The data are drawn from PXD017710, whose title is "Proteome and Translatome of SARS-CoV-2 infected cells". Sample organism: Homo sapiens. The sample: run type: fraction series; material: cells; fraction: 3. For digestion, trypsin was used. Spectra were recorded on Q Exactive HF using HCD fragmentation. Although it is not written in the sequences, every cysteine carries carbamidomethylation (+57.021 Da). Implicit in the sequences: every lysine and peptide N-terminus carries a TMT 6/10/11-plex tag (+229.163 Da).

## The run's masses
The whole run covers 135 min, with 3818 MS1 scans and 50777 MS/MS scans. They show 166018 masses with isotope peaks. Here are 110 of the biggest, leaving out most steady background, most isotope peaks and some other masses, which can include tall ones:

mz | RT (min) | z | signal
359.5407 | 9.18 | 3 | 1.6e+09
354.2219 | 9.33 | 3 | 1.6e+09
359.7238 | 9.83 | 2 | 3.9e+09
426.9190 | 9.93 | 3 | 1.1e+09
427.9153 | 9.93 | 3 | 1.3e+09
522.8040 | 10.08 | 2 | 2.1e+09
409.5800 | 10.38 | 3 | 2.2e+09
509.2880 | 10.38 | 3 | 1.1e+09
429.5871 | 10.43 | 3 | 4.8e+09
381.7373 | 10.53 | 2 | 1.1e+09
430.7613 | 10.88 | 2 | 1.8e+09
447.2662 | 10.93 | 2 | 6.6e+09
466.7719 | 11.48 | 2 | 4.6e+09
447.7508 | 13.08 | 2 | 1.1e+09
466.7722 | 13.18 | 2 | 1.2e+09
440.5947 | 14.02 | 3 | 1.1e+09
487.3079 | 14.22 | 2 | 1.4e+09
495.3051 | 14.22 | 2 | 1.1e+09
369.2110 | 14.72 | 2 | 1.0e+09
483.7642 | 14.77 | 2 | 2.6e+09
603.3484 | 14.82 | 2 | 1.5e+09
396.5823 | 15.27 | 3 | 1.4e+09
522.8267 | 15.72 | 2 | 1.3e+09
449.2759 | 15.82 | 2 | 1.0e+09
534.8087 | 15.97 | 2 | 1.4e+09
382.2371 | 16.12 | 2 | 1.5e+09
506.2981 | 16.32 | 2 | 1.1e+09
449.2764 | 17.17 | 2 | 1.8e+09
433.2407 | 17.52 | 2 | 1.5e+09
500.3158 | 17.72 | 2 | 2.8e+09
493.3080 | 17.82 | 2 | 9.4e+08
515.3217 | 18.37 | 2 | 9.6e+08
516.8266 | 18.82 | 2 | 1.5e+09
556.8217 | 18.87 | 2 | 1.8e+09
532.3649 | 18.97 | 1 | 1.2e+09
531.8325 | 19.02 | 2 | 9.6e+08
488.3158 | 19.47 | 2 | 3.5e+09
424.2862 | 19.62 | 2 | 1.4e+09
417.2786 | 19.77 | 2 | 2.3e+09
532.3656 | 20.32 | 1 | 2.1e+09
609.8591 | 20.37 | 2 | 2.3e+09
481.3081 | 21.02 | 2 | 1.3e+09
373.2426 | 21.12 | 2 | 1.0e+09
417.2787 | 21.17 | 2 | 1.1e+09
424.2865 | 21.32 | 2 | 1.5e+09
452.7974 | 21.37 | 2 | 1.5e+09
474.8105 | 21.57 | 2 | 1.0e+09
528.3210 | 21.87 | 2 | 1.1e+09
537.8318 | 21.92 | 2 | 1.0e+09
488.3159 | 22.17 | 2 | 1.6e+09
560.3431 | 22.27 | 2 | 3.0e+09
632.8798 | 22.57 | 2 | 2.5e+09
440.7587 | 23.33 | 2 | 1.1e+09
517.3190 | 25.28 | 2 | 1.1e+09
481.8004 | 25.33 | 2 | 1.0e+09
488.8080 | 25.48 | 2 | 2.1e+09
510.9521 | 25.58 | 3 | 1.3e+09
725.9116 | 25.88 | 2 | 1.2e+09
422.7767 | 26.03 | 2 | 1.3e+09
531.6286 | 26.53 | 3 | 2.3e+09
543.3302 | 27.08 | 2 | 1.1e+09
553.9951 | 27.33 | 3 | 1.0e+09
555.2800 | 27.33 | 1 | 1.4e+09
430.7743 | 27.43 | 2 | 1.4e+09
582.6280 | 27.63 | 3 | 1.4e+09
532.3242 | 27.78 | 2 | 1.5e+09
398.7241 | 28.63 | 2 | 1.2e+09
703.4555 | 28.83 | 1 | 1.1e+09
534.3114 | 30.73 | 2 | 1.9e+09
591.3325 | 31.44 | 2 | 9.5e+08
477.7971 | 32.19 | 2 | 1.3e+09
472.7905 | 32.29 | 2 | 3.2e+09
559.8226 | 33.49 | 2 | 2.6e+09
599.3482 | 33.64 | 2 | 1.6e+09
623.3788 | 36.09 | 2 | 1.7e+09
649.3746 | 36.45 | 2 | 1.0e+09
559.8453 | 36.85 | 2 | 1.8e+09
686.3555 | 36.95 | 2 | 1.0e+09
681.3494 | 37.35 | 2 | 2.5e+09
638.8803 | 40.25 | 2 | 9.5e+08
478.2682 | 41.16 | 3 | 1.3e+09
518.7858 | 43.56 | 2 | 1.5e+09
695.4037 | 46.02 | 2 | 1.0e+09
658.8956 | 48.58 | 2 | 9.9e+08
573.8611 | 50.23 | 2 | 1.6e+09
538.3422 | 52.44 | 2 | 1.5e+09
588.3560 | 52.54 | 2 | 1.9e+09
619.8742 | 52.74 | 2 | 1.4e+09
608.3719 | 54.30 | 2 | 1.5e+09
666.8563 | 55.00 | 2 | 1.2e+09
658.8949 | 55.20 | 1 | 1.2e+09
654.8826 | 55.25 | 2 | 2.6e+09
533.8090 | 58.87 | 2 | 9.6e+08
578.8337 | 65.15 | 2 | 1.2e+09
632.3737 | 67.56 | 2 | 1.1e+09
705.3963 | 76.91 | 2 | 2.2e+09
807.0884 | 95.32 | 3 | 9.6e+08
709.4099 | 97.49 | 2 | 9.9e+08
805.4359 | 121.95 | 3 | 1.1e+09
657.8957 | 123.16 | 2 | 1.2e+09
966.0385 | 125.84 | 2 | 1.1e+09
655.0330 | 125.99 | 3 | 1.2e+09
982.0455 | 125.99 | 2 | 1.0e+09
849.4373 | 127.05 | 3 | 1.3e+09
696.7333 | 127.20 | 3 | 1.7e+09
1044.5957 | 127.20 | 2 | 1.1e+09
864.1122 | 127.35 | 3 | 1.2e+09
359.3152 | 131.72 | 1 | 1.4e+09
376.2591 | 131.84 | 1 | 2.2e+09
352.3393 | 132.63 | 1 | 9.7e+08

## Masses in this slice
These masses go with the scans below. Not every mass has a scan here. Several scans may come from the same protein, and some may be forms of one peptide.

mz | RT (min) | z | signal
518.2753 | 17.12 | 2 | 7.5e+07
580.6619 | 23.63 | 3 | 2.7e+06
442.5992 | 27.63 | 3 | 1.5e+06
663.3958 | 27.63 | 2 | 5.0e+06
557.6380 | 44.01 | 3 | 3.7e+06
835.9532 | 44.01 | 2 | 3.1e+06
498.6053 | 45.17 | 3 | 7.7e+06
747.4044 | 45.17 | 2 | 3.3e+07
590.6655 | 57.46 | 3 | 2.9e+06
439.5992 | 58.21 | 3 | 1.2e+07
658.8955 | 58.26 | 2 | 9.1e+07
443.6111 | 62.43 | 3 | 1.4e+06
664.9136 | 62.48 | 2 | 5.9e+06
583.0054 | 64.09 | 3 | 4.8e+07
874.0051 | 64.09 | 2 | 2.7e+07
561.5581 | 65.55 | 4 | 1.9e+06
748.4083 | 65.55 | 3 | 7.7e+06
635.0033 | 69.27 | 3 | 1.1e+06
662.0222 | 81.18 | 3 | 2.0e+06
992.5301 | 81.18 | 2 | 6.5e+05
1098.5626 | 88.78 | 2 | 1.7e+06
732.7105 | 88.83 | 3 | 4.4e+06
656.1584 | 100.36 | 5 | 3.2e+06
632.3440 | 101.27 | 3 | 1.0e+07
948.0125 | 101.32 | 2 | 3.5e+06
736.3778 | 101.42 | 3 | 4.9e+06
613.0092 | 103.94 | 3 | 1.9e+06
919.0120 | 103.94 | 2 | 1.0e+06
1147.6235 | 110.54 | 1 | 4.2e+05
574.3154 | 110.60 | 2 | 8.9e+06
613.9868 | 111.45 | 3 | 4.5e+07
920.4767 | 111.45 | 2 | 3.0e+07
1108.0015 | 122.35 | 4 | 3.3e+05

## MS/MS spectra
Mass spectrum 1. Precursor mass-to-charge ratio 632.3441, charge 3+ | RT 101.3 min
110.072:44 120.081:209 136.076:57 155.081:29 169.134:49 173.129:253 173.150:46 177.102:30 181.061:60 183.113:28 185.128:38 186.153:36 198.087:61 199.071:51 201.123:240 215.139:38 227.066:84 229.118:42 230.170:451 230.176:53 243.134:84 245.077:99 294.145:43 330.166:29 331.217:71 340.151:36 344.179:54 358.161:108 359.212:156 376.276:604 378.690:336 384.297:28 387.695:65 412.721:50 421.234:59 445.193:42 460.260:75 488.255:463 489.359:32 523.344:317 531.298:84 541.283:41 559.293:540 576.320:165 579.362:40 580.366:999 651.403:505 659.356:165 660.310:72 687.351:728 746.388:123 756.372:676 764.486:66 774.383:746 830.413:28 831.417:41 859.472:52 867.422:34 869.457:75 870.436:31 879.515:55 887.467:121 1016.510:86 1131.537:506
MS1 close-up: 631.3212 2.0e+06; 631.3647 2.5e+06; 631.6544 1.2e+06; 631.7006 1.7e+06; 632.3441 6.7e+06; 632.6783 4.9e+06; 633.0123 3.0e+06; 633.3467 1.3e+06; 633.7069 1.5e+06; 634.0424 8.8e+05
Assignments:
- 580.366: y3
- 774.383: b5
- 687.351: b4
- 756.372: b5-18
- 376.276: y1
- 559.293: b3
- 1131.537: b8
- 651.403: y4
- 488.255: b2
- 230.170: whole tag
- 523.344: y2
- 173.129: internal SL-28
- 201.123: internal SL
- 120.081: Imm-F
- 659.356: a4
- 359.212: b1
- 746.388: a5
- 887.467: b6
- 358.161: internal LED
- 245.077: internal ED
- 1016.510: b7
- 243.134: internal LE
- 531.298: a3
- 227.066: internal ED-18
- 460.260: a2
- 869.457: b6-18
- 331.217: a1
- 764.486: y5
- 879.515: y6
- 859.472: a6
- 229.118: internal DL
- 445.193: internal SLED
- 541.283: b3-18
- 215.139: internal LE-28
- 185.128: internal LA
- 340.151: internal LED-18
- 870.436: b6-17
- 330.166: internal SLE
- 183.113: internal SL-18
Ranking:
  EEAQSLEDLAGFK: confident, 99%
Protein: Proliferation marker protein Ki-67 (MKI67, P46013)

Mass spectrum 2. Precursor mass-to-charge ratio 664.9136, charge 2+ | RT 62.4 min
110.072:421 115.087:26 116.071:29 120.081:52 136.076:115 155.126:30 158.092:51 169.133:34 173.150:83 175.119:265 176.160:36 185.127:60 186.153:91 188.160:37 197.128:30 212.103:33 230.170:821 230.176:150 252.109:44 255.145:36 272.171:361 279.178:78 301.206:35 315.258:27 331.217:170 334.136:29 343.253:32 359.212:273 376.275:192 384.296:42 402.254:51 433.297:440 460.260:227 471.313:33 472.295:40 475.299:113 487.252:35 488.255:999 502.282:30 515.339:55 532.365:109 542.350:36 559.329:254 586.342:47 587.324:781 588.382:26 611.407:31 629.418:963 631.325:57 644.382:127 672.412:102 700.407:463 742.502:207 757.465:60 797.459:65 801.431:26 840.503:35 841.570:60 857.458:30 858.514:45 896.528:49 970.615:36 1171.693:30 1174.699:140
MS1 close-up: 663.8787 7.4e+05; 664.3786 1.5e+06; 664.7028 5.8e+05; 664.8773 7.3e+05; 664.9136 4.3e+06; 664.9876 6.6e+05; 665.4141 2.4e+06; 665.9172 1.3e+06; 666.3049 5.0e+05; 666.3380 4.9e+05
Assignments:
- 488.255: b2
- 629.418: y4
- 230.170: whole tag
- 587.324: b3
- 700.407: b4
- 433.297: y2
- 359.212: b1
- 559.329: a3
- 460.260: a2
- 742.502: y5
- 376.275: y1
- 331.217: a1
- 532.365: y3
- 672.412: a4
- 797.459: b5
- 841.570: y6
- 515.339: y3-17
- 896.528: b6
- 970.615: y7
- 169.133: internal PV-28
- 611.407: y4-18
- 197.128: internal PV
Ranking:
  EEVLPVGK: confident, 99%
Protein: Proliferation marker protein Ki-67 (MKI67, P46013)

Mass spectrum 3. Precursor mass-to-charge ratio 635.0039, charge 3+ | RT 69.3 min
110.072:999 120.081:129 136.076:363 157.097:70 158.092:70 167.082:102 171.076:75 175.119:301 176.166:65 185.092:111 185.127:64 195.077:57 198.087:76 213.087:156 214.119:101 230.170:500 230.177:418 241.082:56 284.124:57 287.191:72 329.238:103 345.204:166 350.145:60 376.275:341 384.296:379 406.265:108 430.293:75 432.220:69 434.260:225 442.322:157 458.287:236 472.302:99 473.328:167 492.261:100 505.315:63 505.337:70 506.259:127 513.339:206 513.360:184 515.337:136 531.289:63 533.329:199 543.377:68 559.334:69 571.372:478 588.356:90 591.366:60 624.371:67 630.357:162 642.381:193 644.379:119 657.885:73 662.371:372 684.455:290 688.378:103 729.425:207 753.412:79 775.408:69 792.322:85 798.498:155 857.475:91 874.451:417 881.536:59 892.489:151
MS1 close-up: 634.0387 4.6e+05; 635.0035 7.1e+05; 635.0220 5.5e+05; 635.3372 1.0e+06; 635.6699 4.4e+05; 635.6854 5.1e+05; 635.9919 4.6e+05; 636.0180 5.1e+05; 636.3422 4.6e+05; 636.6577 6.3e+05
Assignments:
- 110.072: Imm-H
- 230.170: whole tag
- 874.451: b6
- 662.371: b4
- 136.076: Imm-Y
- 175.119: y1
- 434.260: b2
- 729.425: y7
- 533.329: b3
- 630.357: y6
- 892.489: y8
- 120.081: Imm-F
- 506.259: b7^2
- 406.265: a2
- 287.191: b1
- 505.337: a3
- 158.092: y1-17
- 432.220: y4
- 531.289: y5
- 350.145: internal PDH
Ranking:
  GFVEPDHYVVVGAQ[Deamidated]R: probable, 95%
Protein: Transferrin receptor protein 1 (TFRC, P02786)

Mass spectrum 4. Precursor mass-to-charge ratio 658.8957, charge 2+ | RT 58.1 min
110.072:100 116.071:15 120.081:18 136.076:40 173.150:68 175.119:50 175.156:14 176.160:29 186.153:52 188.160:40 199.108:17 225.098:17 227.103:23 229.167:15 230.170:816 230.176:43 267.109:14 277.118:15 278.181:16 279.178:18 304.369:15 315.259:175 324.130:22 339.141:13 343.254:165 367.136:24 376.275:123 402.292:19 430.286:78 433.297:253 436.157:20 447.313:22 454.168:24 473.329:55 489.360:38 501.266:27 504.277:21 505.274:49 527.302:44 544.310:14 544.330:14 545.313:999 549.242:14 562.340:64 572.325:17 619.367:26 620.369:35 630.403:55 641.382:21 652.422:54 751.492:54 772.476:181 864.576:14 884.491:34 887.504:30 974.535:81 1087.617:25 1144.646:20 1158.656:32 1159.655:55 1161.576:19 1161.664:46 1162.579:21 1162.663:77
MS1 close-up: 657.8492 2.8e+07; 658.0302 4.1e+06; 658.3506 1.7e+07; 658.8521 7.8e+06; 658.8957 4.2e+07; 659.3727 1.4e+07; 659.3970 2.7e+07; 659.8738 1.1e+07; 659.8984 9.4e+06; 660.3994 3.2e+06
Assignments:
- 545.313: b3
- 230.170: whole tag
- 433.297: y2
- 772.476: y5
- 315.259: a1
- 343.254: b1
- 376.275: y1
- 974.535: y7
- 430.286: b2
- 562.340: y3
- 527.302: b3-18
- 884.491: b6
- 887.504: y6
- 227.103: internal PE
- 641.382: y4-18
- 402.292: a2
- 199.108: internal PE-28
- 544.330: y3-18
Ranking:
  LSDIPEGK: confident, 99%
Protein: Cytochrome b-c1 complex subunit Rieske, mitochondrial (UQCRFS1, P47985) (or a close relative)

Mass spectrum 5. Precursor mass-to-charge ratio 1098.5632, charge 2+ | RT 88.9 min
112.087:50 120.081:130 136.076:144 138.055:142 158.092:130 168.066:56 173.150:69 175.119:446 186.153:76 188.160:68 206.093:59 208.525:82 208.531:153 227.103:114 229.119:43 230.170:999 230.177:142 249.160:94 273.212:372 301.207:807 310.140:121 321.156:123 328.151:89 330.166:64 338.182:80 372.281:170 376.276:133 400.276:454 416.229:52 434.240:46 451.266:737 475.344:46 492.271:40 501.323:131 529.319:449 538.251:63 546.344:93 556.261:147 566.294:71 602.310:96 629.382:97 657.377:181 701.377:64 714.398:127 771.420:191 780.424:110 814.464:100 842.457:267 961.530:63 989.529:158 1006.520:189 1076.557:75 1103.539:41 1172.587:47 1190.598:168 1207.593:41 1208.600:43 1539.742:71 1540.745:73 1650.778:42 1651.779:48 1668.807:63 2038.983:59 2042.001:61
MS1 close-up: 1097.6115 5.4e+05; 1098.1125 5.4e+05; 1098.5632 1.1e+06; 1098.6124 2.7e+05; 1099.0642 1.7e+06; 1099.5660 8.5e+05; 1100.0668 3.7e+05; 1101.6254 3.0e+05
Assignments:
- 230.170: whole tag
- 301.207: b1
- 451.266: y3
- 400.276: b2
- 529.319: b3
- 175.119: y1
- 273.212: a1
- 842.457: b7
- 771.420: b6
- 1006.520: y8
- 657.377: b4
- 372.281: a2
- 1190.598: b10
- 989.529: b8
- 556.261: internal PETLD
- 136.076: Imm-Y
- 501.323: a3
- 158.092: y1-17
- 120.081: Imm-F
- 714.398: b5
- 321.156: y2-17
- 310.140: internal PET-18
- 227.103: internal PE
- 780.424: y6
- 814.464: a7
- 629.382: a4
- 328.151: internal PET
- 338.182: y2
- 1076.557: b9
- 1540.745: y14 13C
- 566.294: y4
- 1539.742: y14
- 330.166: internal TLD
- 961.530: a8
- 112.087: Imm-R-17
- 1651.779: y15-17 13C
- 1172.587: b10-18
- 434.240: y3-17
- 1208.600: y10 13C
- 229.119: internal VE
- 1650.778: y15-17
- 1103.539: y9-17
- 1207.593: y10
Ranking:
  AVEQGGAFSNPETLDLYR: confident, 99%
Protein: Acetoacetyl-CoA synthetase (AACS, Q86V21)

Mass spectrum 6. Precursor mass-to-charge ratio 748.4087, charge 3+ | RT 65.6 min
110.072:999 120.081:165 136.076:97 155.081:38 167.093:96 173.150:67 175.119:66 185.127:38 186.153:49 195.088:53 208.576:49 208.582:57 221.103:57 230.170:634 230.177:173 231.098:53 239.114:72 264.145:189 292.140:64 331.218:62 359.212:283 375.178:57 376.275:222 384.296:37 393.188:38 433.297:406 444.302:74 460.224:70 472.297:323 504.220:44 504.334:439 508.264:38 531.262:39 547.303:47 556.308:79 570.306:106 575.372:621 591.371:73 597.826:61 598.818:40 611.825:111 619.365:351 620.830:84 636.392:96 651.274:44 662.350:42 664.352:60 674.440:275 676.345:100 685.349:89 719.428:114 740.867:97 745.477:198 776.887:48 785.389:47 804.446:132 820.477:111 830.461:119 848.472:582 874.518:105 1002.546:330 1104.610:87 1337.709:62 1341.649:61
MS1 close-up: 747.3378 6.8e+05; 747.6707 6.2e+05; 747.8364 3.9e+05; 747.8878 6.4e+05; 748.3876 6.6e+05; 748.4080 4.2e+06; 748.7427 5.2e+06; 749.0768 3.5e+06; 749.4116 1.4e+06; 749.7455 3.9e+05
Assignments:
- 110.072: Imm-H
- 230.170: whole tag
- 575.372: y4
- 848.472: b5
- 504.334: y3
- 433.297: y2
- 619.365: b3
- 1002.546: b7
- 472.297: b2
- 359.212: b1
- 674.440: y5
- 376.275: y1
- 745.477: y6
- 120.081: Imm-F
- 830.461: b5-18
- 820.477: a5
- 611.825: b9-18^2
- 570.306: b8^2
- 874.518: y7
- 676.345: b10-18^2
- 740.867: b11-18^2
- 167.093: internal GH-28
- 685.349: b10^2
- 1104.610: y9
- 620.830: b9^2
- 444.302: a2
- 591.371: a3
- 239.114: internal HT
- 292.140: internal PGH
- 331.218: a1
- 221.103: internal HT-18
- 231.098: internal TE
- 195.088: internal GH
- 785.389: b12^2
- 651.274: internal PGHTEE
- 393.188: internal TPGH
- 155.081: internal PG
Ranking:
  ELFQTPGHTEEAVAAGK: confident, 99%
Protein: Proliferation marker protein Ki-67 (MKI67, P46013)

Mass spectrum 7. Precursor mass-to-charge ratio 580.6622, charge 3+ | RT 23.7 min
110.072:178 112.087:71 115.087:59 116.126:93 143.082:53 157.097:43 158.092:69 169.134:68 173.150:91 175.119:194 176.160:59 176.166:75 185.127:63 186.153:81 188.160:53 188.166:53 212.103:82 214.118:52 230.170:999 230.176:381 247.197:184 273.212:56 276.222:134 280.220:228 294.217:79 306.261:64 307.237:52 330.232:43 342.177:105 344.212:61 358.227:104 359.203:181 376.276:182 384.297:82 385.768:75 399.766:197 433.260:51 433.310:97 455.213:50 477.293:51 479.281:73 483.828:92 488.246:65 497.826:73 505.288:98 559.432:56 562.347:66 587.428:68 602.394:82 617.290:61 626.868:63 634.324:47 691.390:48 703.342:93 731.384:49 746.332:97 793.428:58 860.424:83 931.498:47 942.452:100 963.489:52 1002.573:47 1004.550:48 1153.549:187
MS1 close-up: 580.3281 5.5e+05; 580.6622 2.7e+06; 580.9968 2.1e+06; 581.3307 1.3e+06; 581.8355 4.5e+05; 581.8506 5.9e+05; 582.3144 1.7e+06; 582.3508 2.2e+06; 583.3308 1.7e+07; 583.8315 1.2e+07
Assignments:
- 230.170: whole tag
- 399.766: b3^2
- 175.119: y1
- 1153.549: y10
- 359.203: y3
- 342.177: y3-17
- 942.452: y8
- 746.332: y6
- 294.217: b1^2
- 497.826: b5^2
- 112.087: Imm-R-17
- 158.092: y1-17
- 587.428: b1
- 562.347: b6^2
- 488.246: y4
- 626.868: b7^2
- 617.290: y5
- 559.432: a1
- 455.213: internal PVEE
- 691.390: b8^2
Ranking:
  KPNPVEEEPSR: confident, 99%
Protein: Proliferation marker protein Ki-67 (MKI67, P46013)

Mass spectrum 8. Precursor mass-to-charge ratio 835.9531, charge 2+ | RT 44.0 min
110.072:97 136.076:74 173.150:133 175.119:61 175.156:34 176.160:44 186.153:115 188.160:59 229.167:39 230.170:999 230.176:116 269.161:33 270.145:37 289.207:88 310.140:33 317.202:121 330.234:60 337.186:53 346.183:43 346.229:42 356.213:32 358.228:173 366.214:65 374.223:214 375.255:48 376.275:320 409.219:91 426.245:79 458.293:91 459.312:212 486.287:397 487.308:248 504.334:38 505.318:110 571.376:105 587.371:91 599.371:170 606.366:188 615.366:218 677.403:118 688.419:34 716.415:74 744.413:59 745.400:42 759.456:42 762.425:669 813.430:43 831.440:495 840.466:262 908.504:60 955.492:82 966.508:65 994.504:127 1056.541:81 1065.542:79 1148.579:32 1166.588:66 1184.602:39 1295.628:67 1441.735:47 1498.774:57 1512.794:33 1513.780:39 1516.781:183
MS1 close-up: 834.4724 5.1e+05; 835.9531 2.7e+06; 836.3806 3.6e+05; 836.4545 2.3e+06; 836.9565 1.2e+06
Assignments:
- 230.170: whole tag
- 831.440: b6
- 376.275: y1
- 840.466: y5
- 487.308: b3
- 615.366: b4
- 374.223: b2
- 459.312: a3
- 606.366: y3
- 994.504: b7
- 317.202: b1
- 677.403: y4
- 505.318: y2
- 587.371: a4
- 289.207: a1
- 955.492: y6
- 1056.541: y7
- 1065.542: b8
- 136.076: Imm-Y
- 716.415: b5
- 1295.628: b10
- 1166.588: b9
- 966.508: a7
- 813.430: b6-18
- 346.229: a2
- 1184.602: y8
- 688.419: a5
- 1148.579: b9-18
- 356.213: b2-18
Ranking:
  SGLQTDYATEK: confident, 99%
Protein: Proliferation marker protein Ki-67 (MKI67, P46013)

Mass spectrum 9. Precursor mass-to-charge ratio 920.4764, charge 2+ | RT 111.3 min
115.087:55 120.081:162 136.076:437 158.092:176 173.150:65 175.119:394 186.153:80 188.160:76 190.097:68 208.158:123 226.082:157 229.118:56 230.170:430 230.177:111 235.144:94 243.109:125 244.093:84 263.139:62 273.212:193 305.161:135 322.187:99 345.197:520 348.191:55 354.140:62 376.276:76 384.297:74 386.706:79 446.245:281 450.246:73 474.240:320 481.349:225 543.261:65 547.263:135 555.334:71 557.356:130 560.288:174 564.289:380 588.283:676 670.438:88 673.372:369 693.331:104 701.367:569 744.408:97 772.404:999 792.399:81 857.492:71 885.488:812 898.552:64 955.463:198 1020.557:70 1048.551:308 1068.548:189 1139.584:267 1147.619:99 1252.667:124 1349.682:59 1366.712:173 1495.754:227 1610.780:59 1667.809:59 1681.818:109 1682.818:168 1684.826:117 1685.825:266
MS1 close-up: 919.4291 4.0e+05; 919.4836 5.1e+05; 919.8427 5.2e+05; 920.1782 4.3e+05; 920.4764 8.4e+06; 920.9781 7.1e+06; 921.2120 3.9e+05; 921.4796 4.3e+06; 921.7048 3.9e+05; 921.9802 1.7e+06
Assignments:
- 772.404: b5
- 885.488: b6
- 588.283: b3
- 701.367: b4
- 345.197: b1
- 136.076: Imm-Y
- 230.170: whole tag
- 175.119: y1
- 564.289: y4
- 673.372: a4
- 474.240: b2
- 1048.551: b7
- 446.245: a2
- 1139.584: y9
- 1495.754: y12
- 955.463: y7
- 1068.548: y8
- 158.092: y1-17
- 560.288: a3
- 1366.712: y11
- 120.081: Imm-F
- 226.082: internal EN-18
- 547.263: y4-17
- 305.161: y2-17
- 243.109: internal NQ
- 1252.667: y10
- 693.331: y5
- 1147.619: b8
- 322.187: y2
- 744.408: a5
- 235.144: internal YV-28
- 244.093: internal EN
- 792.399: y6
- 450.246: y3
- 857.492: a6
- 1020.557: a7
- 263.139: internal YV
- 1349.682: y11-17
- 229.118: internal VE
- 348.191: internal ALY
Ranking:
  DENLALYVENQFR: confident, 99%
Protein: Transferrin receptor protein 1 (TFRC, P02786)

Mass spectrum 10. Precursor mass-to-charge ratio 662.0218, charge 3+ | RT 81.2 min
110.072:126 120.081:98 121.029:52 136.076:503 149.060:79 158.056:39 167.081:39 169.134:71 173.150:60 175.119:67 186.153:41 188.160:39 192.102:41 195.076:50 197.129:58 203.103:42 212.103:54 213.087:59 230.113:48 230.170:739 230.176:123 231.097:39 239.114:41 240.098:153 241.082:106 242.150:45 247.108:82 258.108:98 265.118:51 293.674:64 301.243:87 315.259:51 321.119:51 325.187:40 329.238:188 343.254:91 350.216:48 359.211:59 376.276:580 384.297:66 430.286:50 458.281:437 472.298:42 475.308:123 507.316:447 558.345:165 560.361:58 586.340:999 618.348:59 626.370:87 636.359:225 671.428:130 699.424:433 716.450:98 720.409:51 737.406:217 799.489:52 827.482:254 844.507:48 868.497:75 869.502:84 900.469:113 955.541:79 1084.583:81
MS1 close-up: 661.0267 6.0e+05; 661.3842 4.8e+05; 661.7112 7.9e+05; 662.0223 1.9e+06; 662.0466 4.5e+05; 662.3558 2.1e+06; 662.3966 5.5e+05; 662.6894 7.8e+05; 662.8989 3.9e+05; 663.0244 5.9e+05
Assignments:
- 586.340: b3
- 230.170: whole tag
- 376.276: y1
- 136.076: Imm-Y
- 507.316: y2
- 458.281: b2
- 699.424: b4
- 827.482: b5
- 636.359: y3
- 737.406: y4
- 329.238: b1
- 558.345: a3
- 240.098: internal EQ-18
- 671.428: a4
- 900.469: y5
- 258.108: internal EQ
- 301.243: a1
- 247.108: internal YT-18
- 1084.583: b7
- 955.541: b6
- 213.087: internal TE-18
- 618.348: y3-18
- 799.489: a5
- 265.118: internal YT
- 430.286: a2
- 230.113: internal EQ-28
- 242.150: internal QL
- 203.103: internal TE-28
- 231.097: internal TE
Ranking:
  VEQLQQEYTEMK: confident, 99%
Protein: E3 ubiquitin/ISG15 ligase TRIM25 (TRIM25, Q14258)

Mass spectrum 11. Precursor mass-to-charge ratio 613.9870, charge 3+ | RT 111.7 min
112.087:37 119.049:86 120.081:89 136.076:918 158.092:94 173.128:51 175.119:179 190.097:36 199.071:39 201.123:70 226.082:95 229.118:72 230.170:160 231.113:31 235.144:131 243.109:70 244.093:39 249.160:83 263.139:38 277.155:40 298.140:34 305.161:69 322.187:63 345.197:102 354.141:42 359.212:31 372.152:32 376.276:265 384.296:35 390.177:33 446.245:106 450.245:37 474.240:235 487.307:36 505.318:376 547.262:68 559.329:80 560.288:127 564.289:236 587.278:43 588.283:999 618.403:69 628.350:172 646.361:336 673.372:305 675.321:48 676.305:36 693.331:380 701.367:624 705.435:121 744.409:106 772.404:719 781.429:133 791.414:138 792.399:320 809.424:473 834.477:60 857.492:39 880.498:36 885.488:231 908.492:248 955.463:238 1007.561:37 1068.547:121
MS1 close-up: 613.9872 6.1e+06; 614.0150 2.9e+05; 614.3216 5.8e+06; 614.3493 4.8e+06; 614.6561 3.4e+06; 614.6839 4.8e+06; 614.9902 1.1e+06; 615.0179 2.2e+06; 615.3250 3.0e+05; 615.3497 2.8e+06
The same neutral mass as scan 9, in a different charge state and at about the same time. The peaks in common include that scan's y1, y2, y3, y4, y5, y6, y7 and y8.
Assignments:
- 588.283: b3
- 136.076: Imm-Y
- 772.404: b5
- 701.367: b4
- 693.331: y5
- 792.399: y6
- 673.372: a4
- 955.463: y7
- 564.289: y4
- 474.240: b2
- 885.488: b6
- 175.119: y1
- 230.170: whole tag
- 235.144: internal YV-28
- 560.288: a3
- 1068.547: y8
- 446.245: a2
- 744.409: a5
- 345.197: b1
- 226.082: internal EN-18
- 158.092: y1-17
- 120.081: Imm-F
- 249.160: internal LY-28
- 229.118: internal VE
- 243.109: internal NQ
- 201.123: internal VE-28
- 305.161: y2-17
- 547.262: y4-17
- 322.187: y2
- 675.321: y5-18
- 354.141: internal ENQ-18
- 277.155: internal LY
- 857.492: a6
- 244.093: internal EN
- 263.139: internal YV
- 112.087: Imm-R-17
- 450.245: y3
- 676.305: y5-17
- 390.177: internal NQF
- 372.152: internal ENQ
Ranking:
  DENLALYVENQFR: confident, 99%
Protein: Transferrin receptor protein 1 (TFRC, P02786)
Probable second peptide in the scan: ESLSYVVESIEK (3+, m/z 614.35): y1 376.276, y2 505.318, b3 559.329, y3 618.403, b4 646.361, y4 705.435, b5 809.424, y5 834.477, b6 908.492, b7 1007.561

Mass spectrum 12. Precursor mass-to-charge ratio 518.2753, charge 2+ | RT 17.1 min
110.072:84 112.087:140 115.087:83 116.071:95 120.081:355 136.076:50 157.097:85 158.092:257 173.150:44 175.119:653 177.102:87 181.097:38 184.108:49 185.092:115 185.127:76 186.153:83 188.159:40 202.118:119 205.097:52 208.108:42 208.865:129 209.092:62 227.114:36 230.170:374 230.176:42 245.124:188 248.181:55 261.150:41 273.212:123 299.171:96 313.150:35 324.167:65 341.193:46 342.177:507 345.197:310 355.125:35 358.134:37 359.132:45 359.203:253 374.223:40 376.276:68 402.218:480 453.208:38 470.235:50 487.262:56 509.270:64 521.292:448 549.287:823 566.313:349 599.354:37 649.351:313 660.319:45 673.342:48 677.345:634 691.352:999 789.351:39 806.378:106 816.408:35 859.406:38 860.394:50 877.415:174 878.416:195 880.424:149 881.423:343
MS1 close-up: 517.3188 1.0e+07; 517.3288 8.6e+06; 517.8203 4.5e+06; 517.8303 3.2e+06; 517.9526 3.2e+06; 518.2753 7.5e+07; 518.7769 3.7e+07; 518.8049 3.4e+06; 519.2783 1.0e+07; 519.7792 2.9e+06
Assignments:
- 691.352: y6
- 549.287: b3
- 175.119: y1
- 677.345: b4
- 342.177: y3-17
- 402.218: b2
- 521.292: a3
- 230.170: whole tag
- 120.081: Imm-F
- 649.351: a4
- 345.197: b1
- 158.092: y1-17
- 359.203: y3
- 245.124: y2-17
- 112.087: Imm-R-17
- 185.092: internal PS
- 177.102: internal GF-28
- 157.097: internal PS-28
- 509.270: precursor-18^2
- 487.262: y4
- 205.097: internal GF
- 470.235: y4-17
- 673.342: y6-18
- 341.193: y3-18
- 660.319: b4-17
- 374.223: a2
- 313.150: internal QPS
Ranking:
  DGFQPSR: confident, 99%
Protein: Transferrin receptor protein 1 (TFRC, P02786)

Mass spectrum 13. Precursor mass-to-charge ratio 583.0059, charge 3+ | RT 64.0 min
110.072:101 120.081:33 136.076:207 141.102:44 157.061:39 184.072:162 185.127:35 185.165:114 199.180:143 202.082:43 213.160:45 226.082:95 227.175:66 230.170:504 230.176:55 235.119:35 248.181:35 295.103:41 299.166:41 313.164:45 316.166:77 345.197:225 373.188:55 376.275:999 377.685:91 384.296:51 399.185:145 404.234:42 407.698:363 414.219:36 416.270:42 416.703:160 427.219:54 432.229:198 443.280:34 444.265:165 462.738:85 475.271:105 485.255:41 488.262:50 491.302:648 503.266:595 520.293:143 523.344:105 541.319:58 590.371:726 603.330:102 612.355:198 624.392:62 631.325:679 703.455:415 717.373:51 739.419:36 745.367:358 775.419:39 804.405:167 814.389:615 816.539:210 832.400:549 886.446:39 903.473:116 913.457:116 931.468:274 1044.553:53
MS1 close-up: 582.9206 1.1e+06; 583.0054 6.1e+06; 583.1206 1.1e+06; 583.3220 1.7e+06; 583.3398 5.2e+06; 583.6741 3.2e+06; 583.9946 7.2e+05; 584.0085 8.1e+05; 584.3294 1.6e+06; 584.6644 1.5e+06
Assignments:
- 376.275: y1
- 590.371: y3
- 631.325: b4
- 491.302: y2
- 814.389: b6-18
- 503.266: b3
- 832.400: b6
- 230.170: whole tag
- 703.455: y4
- 745.367: b5
- 931.468: b7
- 345.197: b1
- 816.539: y5
- 432.229: b2
- 804.405: a6
- 184.072: internal NS-18
- 199.180: internal II-28
- 903.473: a7
- 913.457: b7-18
- 185.165: internal VI-28
- 475.271: a3
- 603.330: a4
- 227.175: internal II
- 1044.553: b8
- 717.373: a5
- 213.160: internal VI
- 202.082: internal NS
- 404.234: a2
- 485.255: b3-18
- 414.219: b2-18
Ranking:
  DSAQNSVIIVDK: confident, 99%
Protein: Transferrin receptor protein 1 (TFRC, P02786)

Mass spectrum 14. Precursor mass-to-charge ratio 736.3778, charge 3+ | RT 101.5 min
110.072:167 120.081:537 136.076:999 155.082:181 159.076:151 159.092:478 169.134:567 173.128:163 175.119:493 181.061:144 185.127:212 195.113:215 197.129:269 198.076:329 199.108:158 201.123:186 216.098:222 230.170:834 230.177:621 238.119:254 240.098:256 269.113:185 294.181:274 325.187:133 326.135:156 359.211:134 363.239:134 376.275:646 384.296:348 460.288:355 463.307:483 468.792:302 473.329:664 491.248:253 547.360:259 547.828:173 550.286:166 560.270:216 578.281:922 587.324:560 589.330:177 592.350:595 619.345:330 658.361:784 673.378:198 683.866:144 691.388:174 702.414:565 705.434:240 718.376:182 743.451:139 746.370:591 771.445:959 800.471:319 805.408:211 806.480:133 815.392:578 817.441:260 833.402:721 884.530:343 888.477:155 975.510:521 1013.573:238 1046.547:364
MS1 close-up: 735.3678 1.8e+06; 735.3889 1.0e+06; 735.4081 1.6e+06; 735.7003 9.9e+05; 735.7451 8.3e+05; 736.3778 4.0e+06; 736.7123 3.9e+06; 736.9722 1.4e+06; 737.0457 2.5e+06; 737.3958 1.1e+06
Assignments:
- 578.281: b3
- 230.170: whole tag
- 833.402: b6
- 746.370: b5
- 815.392: b6-18
- 702.414: y6
- 975.510: y9
- 175.119: y1
- 1046.547: y10
- 460.288: y4
- 817.441: y7
- 491.248: b2
- 560.270: b3-18
- 805.408: a6
- 718.376: a5
- 589.330: y5
- 550.286: a3
- 888.477: y8
Ranking:
  TCSPASLSQASADLEATLR: confident, 99%
Protein: E3 ubiquitin/ISG15 ligase TRIM25 (TRIM25, Q14258)

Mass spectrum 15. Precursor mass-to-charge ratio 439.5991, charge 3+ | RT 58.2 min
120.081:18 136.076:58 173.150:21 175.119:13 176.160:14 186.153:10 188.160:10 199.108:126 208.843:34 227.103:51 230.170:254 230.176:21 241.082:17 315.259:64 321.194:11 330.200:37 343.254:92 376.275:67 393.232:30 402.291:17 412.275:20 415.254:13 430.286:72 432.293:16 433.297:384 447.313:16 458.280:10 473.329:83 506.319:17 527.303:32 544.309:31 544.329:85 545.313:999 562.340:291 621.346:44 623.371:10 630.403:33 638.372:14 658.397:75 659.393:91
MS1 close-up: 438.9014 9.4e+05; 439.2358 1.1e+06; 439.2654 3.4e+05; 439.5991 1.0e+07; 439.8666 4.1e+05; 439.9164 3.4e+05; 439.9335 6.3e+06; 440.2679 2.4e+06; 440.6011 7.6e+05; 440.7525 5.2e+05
Same neutral mass as scan 4, in a different charge state and at about the same time. The peaks in common include that scan's b1, b2, b3, y1, y2 and y3.
Assignments:
- 545.313: b3
- 433.297: y2
- 562.340: y3
- 230.170: whole tag
- 199.108: internal PE-28
- 343.254: b1
- 659.393: y4
- 544.329: y3-18
- 658.397: b4
- 430.286: b2
- 376.275: y1
- 315.259: a1
- 227.103: internal PE
- 330.200: y4^2
- 630.403: a4
- 527.303: b3-18
- 412.275: b2-18
- 402.291: a2
- 321.194: y4-18^2
Ranking:
  LSDIPEGK: confident, 99%
Protein: Cytochrome b-c1 complex subunit Rieske, mitochondrial (UQCRFS1, P47985) (or a close relative)

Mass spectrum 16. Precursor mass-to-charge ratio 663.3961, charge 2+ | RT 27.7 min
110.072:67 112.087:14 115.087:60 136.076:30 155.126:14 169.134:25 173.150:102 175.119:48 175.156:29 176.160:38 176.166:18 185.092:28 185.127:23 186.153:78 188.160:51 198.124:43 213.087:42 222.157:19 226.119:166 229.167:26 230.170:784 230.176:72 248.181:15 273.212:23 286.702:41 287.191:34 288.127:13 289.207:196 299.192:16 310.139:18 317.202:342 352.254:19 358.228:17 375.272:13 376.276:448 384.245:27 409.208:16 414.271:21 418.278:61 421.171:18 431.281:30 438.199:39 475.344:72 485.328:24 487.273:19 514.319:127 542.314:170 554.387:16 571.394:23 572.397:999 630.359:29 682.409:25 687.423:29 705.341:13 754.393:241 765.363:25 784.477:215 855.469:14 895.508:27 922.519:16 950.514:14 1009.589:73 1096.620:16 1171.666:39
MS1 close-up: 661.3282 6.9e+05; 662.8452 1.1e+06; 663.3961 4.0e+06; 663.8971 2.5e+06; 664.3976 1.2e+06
Assignments:
- 572.397: y3
- 230.170: whole tag
- 376.276: y1
- 317.202: b1
- 754.393: b5
- 784.477: y5
- 289.207: a1
- 542.314: b3
- 226.119: internal PQ
- 514.319: a3
- 1009.589: y7
- 475.344: y2
- 198.124: internal PQ-28
- 213.087: internal PD
- 438.199: internal PQPD
- 687.423: y4
- 185.092: internal PD-28
- 895.508: y6-17
- 310.139: internal PDP
- 409.208: internal PDPV
- 922.519: a7
- 554.387: y3-18
- 950.514: b7
Ranking:
  SPQPDPVK: confident, 99%
Protein: Proliferation marker protein Ki-67 (MKI67, P46013)

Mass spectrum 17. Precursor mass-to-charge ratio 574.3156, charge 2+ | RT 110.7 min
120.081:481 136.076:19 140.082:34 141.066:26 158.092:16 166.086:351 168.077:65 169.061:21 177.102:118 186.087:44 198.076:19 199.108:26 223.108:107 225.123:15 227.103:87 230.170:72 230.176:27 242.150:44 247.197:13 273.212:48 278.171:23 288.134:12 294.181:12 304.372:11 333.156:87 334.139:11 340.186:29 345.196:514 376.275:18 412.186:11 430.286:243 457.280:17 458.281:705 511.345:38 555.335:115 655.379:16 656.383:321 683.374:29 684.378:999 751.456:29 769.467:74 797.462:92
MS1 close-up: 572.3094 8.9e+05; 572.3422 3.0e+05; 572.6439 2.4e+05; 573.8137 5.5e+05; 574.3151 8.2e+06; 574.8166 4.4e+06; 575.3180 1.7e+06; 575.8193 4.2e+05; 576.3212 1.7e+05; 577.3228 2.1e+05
Assignments:
- 684.378: b4
- 458.281: b2
- 345.196: b1
- 120.081: Imm-F
- 166.086: y1
- 656.383: a4
- 430.286: a2
- 555.335: b3
- 223.108: y2
- 797.462: b5
- 333.156: y3-18
- 227.103: internal PE
- 769.467: a5
- 230.170: whole tag
- 186.087: internal QG
- 242.150: internal LQ
- 340.186: internal IPE
- 199.108: internal PE-28
- 158.092: internal QG-28
- 334.139: y3-17
Ranking:
  DIPELQGF: confident, 99%
Protein: Acetoacetyl-CoA synthetase (AACS, Q86V21)

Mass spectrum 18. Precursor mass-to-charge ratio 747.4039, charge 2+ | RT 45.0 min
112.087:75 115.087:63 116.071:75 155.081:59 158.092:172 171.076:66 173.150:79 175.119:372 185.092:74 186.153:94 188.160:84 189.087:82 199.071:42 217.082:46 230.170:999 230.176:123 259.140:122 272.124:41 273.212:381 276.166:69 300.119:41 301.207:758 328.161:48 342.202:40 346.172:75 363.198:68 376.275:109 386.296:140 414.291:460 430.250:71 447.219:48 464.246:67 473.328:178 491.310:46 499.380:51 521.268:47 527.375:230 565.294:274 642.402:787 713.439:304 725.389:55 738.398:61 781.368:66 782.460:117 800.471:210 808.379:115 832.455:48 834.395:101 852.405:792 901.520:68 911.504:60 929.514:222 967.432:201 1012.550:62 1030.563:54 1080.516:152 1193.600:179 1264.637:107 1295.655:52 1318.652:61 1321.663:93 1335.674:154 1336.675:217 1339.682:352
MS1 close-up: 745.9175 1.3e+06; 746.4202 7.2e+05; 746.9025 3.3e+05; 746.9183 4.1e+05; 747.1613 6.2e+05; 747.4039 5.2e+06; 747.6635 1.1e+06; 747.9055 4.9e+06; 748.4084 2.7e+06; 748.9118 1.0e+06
Assignments:
- 230.170: whole tag
- 852.405: y8
- 642.402: b4
- 301.207: b1
- 414.291: b2
- 273.212: a1
- 175.119: y1
- 713.439: b5
- 565.294: y5
- 527.375: b3
- 929.514: b7
- 800.471: b6
- 967.432: y9
- 1193.600: y11
- 158.092: y1-17
- 1080.516: y10
- 386.296: a2
- 259.140: y2-17
- 782.460: b6-18
- 834.395: y8-18
- 189.087: internal TS
- 112.087: Imm-R-17
- 346.172: y3-17
- 276.166: y2
- 363.198: y3
- 901.520: a7
- 464.246: y4
- 171.076: internal TS-18
- 781.368: y7
- 1012.550: b8-18
- 738.398: precursor-18^2
- 911.504: b7-18
- 1030.563: b8
- 499.380: a3
- 447.219: y4-17
- 217.082: internal SE
- 199.071: internal SE-18
- 342.202: internal LLD
Ranking:
  ALLDASETTSTR: confident, 99%
Protein: E3 ubiquitin/ISG15 ligase TRIM25 (TRIM25, Q14258)

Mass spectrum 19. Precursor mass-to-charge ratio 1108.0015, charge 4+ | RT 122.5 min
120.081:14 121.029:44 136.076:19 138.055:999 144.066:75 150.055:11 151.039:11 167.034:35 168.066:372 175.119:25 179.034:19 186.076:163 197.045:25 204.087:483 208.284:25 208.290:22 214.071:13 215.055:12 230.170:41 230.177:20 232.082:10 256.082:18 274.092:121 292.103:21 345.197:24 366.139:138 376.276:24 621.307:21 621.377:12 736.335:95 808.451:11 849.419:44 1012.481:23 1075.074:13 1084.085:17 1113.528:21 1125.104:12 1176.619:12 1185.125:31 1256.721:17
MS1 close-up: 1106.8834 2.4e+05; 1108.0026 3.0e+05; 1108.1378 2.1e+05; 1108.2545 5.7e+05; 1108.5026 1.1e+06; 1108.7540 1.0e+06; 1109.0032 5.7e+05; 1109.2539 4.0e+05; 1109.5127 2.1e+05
Assignments: none made
Ranking: not identified

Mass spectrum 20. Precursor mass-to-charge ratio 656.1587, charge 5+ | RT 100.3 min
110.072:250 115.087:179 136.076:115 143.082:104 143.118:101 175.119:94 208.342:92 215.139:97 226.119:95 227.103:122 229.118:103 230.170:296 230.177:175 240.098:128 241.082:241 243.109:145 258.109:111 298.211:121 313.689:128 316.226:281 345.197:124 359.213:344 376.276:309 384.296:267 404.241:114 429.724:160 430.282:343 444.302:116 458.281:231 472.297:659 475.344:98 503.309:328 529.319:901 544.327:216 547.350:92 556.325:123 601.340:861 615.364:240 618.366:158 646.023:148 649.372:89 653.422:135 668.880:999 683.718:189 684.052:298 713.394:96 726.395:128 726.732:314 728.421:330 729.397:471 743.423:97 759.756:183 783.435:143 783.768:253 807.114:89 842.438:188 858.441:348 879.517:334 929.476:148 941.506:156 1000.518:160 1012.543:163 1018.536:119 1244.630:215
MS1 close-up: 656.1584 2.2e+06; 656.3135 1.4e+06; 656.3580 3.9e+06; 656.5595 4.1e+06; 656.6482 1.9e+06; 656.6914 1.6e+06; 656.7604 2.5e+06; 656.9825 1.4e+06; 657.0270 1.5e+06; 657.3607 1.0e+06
Assignments:
- 668.880: y9^2
- 601.340: b3
- 472.297: b2
- 729.397: b4
- 858.441: b5
- 359.213: b1
- 430.282: y5^2
- 726.732: y16^3
- 376.276: y1
- 684.052: y15^3 13C
- 230.170: whole tag
- 316.226: y3^2
- 783.768: y18^3 13C
- 110.072: Imm-H
- 683.718: y15^3
- 759.756: y17^3
- 115.087: internal AA-28
- 1000.518: b7
- 646.023: y14^3
- 929.476: b6
- 783.435: y18^3
- 240.098: internal EQ-18
- 726.395: y10^2
- 556.325: y7^2
- 444.302: a2
- 258.109: internal EQ
- 143.082: internal AA
- 229.118: internal VE
- 475.344: y2
- 226.119: internal PQ
- 807.114: y19^3
Ranking:
  EIEQEAAVELSQLRDPQHDLDRVK: confident, 99%
Protein: Cytochrome b-c1 complex subunit Rieske, mitochondrial (UQCRFS1, P47985)

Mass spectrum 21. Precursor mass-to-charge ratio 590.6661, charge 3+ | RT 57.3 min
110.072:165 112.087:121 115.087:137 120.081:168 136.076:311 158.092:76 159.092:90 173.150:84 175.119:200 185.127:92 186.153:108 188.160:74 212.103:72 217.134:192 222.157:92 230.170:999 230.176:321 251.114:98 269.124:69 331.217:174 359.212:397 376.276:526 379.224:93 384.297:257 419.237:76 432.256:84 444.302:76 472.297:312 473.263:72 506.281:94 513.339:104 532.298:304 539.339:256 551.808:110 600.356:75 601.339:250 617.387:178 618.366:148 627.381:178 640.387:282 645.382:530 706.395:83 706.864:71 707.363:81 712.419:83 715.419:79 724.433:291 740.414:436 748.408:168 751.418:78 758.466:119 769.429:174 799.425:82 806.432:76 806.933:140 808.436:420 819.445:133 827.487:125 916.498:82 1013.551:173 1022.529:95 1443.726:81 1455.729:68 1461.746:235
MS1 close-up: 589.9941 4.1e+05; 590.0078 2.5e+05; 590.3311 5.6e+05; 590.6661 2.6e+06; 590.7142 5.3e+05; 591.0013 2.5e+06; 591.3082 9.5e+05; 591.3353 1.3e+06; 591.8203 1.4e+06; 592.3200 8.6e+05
Assignments:
- 230.170: whole tag
- 376.276: y1
- 740.414: b4-17
- 359.212: b1
- 472.297: b2
- 136.076: Imm-Y
- 640.387: y3
- 539.339: y2
- 601.339: b3
- 331.217: a1
- 769.429: y4
- 1013.551: y6
- 120.081: Imm-F
- 112.087: Imm-R-17
- 379.224: b4^2
- 706.395: y9^2
- 916.498: y5
- 751.418: y4-18
- 419.237: b5-17^2
- 444.302: a2
Ranking:
  EIERPFETYK: confident, 99%
Protein: Proliferation marker protein Ki-67 (MKI67, P46013)

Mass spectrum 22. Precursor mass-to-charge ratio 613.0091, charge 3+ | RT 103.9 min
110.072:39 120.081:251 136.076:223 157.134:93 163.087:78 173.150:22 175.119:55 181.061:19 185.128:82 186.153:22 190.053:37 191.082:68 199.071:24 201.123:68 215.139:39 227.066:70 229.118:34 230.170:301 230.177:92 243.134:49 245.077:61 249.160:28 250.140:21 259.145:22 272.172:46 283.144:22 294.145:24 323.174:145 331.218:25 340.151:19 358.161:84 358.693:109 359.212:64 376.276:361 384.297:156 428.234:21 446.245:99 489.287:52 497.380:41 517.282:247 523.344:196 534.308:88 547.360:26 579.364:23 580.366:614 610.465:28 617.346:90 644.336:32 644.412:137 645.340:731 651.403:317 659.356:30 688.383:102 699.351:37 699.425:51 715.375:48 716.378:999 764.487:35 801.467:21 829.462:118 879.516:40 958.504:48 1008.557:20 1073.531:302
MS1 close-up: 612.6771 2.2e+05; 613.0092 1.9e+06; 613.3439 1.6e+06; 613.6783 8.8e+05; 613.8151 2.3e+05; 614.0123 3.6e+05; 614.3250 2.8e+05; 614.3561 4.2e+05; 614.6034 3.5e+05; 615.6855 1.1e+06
Assignments:
- 716.378: b5
- 645.340: b4
- 580.366: y3
- 376.276: y1
- 651.403: y4
- 1073.531: b8
- 230.170: whole tag
- 120.081: Imm-F
- 517.282: b3
- 523.344: y2
- 829.462: b6
- 688.383: a5
- 446.245: b2
- 157.134: internal AI-28
- 617.346: a4
- 358.161: internal IED
- 185.128: internal AI
- 227.066: internal ED-18
- 201.123: internal DL-28
- 359.212: b1
- 245.077: internal ED
- 489.287: a3
- 243.134: internal IE
- 958.504: b7
- 879.516: y6
- 215.139: internal IE-28
- 699.351: b5-17
- 764.487: y5
- 229.118: internal DL
- 331.218: a1
- 428.234: b2-18
- 801.467: a6
- 1008.557: y7
- 340.151: internal IED-18
Ranking:
  ESAQAIEDLAGFK: confident, 99%
Protein: Proliferation marker protein Ki-67 (MKI67, P46013)

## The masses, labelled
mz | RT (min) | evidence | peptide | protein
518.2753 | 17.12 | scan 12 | DGFQPSR | TFRC
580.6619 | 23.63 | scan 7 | KPNPVEEEPSR | MKI67
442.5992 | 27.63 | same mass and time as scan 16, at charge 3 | SPQPDPVK | MKI67
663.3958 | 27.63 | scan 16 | SPQPDPVK | MKI67
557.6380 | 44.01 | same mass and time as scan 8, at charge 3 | SGLQTDYATEK | MKI67
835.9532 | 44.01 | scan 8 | SGLQTDYATEK | MKI67
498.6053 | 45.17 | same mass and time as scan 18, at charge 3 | ALLDASETTSTR | TRIM25
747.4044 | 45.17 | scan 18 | ALLDASETTSTR | TRIM25
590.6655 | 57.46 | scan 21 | EIERPFETYK | MKI67
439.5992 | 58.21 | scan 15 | LSDIPEGK | UQCRFS1 (or a close relative)
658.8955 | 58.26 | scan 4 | LSDIPEGK | UQCRFS1 (or a close relative)
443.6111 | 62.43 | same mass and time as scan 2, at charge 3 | EEVLPVGK | MKI67
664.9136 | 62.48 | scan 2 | EEVLPVGK | MKI67
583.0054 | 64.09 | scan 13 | DSAQNSVIIVDK | TFRC
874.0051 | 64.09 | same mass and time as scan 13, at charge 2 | DSAQNSVIIVDK | TFRC
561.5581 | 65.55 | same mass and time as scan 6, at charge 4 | ELFQTPGHTEEAVAAGK | MKI67
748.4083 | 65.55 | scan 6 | ELFQTPGHTEEAVAAGK | MKI67
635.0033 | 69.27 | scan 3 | GFVEPDHYVVVGAQ[Deamidated]R | TFRC
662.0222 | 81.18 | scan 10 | VEQLQQEYTEMK | TRIM25
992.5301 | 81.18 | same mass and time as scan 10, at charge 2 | VEQLQQEYTEMK | TRIM25
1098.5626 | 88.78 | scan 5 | AVEQGGAFSNPETLDLYR | AACS
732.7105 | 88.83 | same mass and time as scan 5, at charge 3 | AVEQGGAFSNPETLDLYR | AACS
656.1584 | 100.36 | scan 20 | EIEQEAAVELSQLRDPQHDLDRVK | UQCRFS1
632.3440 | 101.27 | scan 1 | EEAQSLEDLAGFK | MKI67
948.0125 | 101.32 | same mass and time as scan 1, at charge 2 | EEAQSLEDLAGFK | MKI67
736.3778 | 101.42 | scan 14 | TCSPASLSQASADLEATLR | TRIM25
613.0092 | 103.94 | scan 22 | ESAQAIEDLAGFK | MKI67
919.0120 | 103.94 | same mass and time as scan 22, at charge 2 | ESAQAIEDLAGFK | MKI67
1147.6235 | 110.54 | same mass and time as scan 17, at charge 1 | DIPELQGF | AACS
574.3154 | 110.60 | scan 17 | DIPELQGF | AACS
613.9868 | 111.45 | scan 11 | DENLALYVENQFR | TFRC
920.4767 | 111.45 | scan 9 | DENLALYVENQFR | TFRC
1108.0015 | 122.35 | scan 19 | unassigned | -

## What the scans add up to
- Scans 1, 2, 6, 7, 8, 16, 21 and 22: 8 peptides of Proliferation marker protein Ki-67 (MKI67, P46013). These scans cover residues 264-274, 924-933, 1094-1106, 1351-1367, 1983-1990, 2010-2017, 2653-2663 and 2792-2804 of its 3256 residues.
- Scans 3, 9, 11, 12 and 13: 4 peptides of Transferrin receptor protein 1 (TFRC, P02786). These scans cover residues 162-174, 194-205, 395-409 and 440-446 of its 760 residues.
- Scans 4, 15 and 20: 2 peptides of Cytochrome b-c1 complex subunit Rieske, mitochondrial (UQCRFS1, P47985). These scans cover residues 156-163 and 183-206 of its 274 residues. 1 of the peptides could also come from a close relative.
- Scans 5 and 17: 2 peptides of Acetoacetyl-CoA synthetase (AACS, Q86V21). These scans cover residues 647-672 of its 672 residues.
- Scans 10, 14 and 18: 3 peptides of E3 ubiquitin/ISG15 ligase TRIM25 (TRIM25, Q14258). These scans cover residues 185-203 and 238-261 of its 630 residues.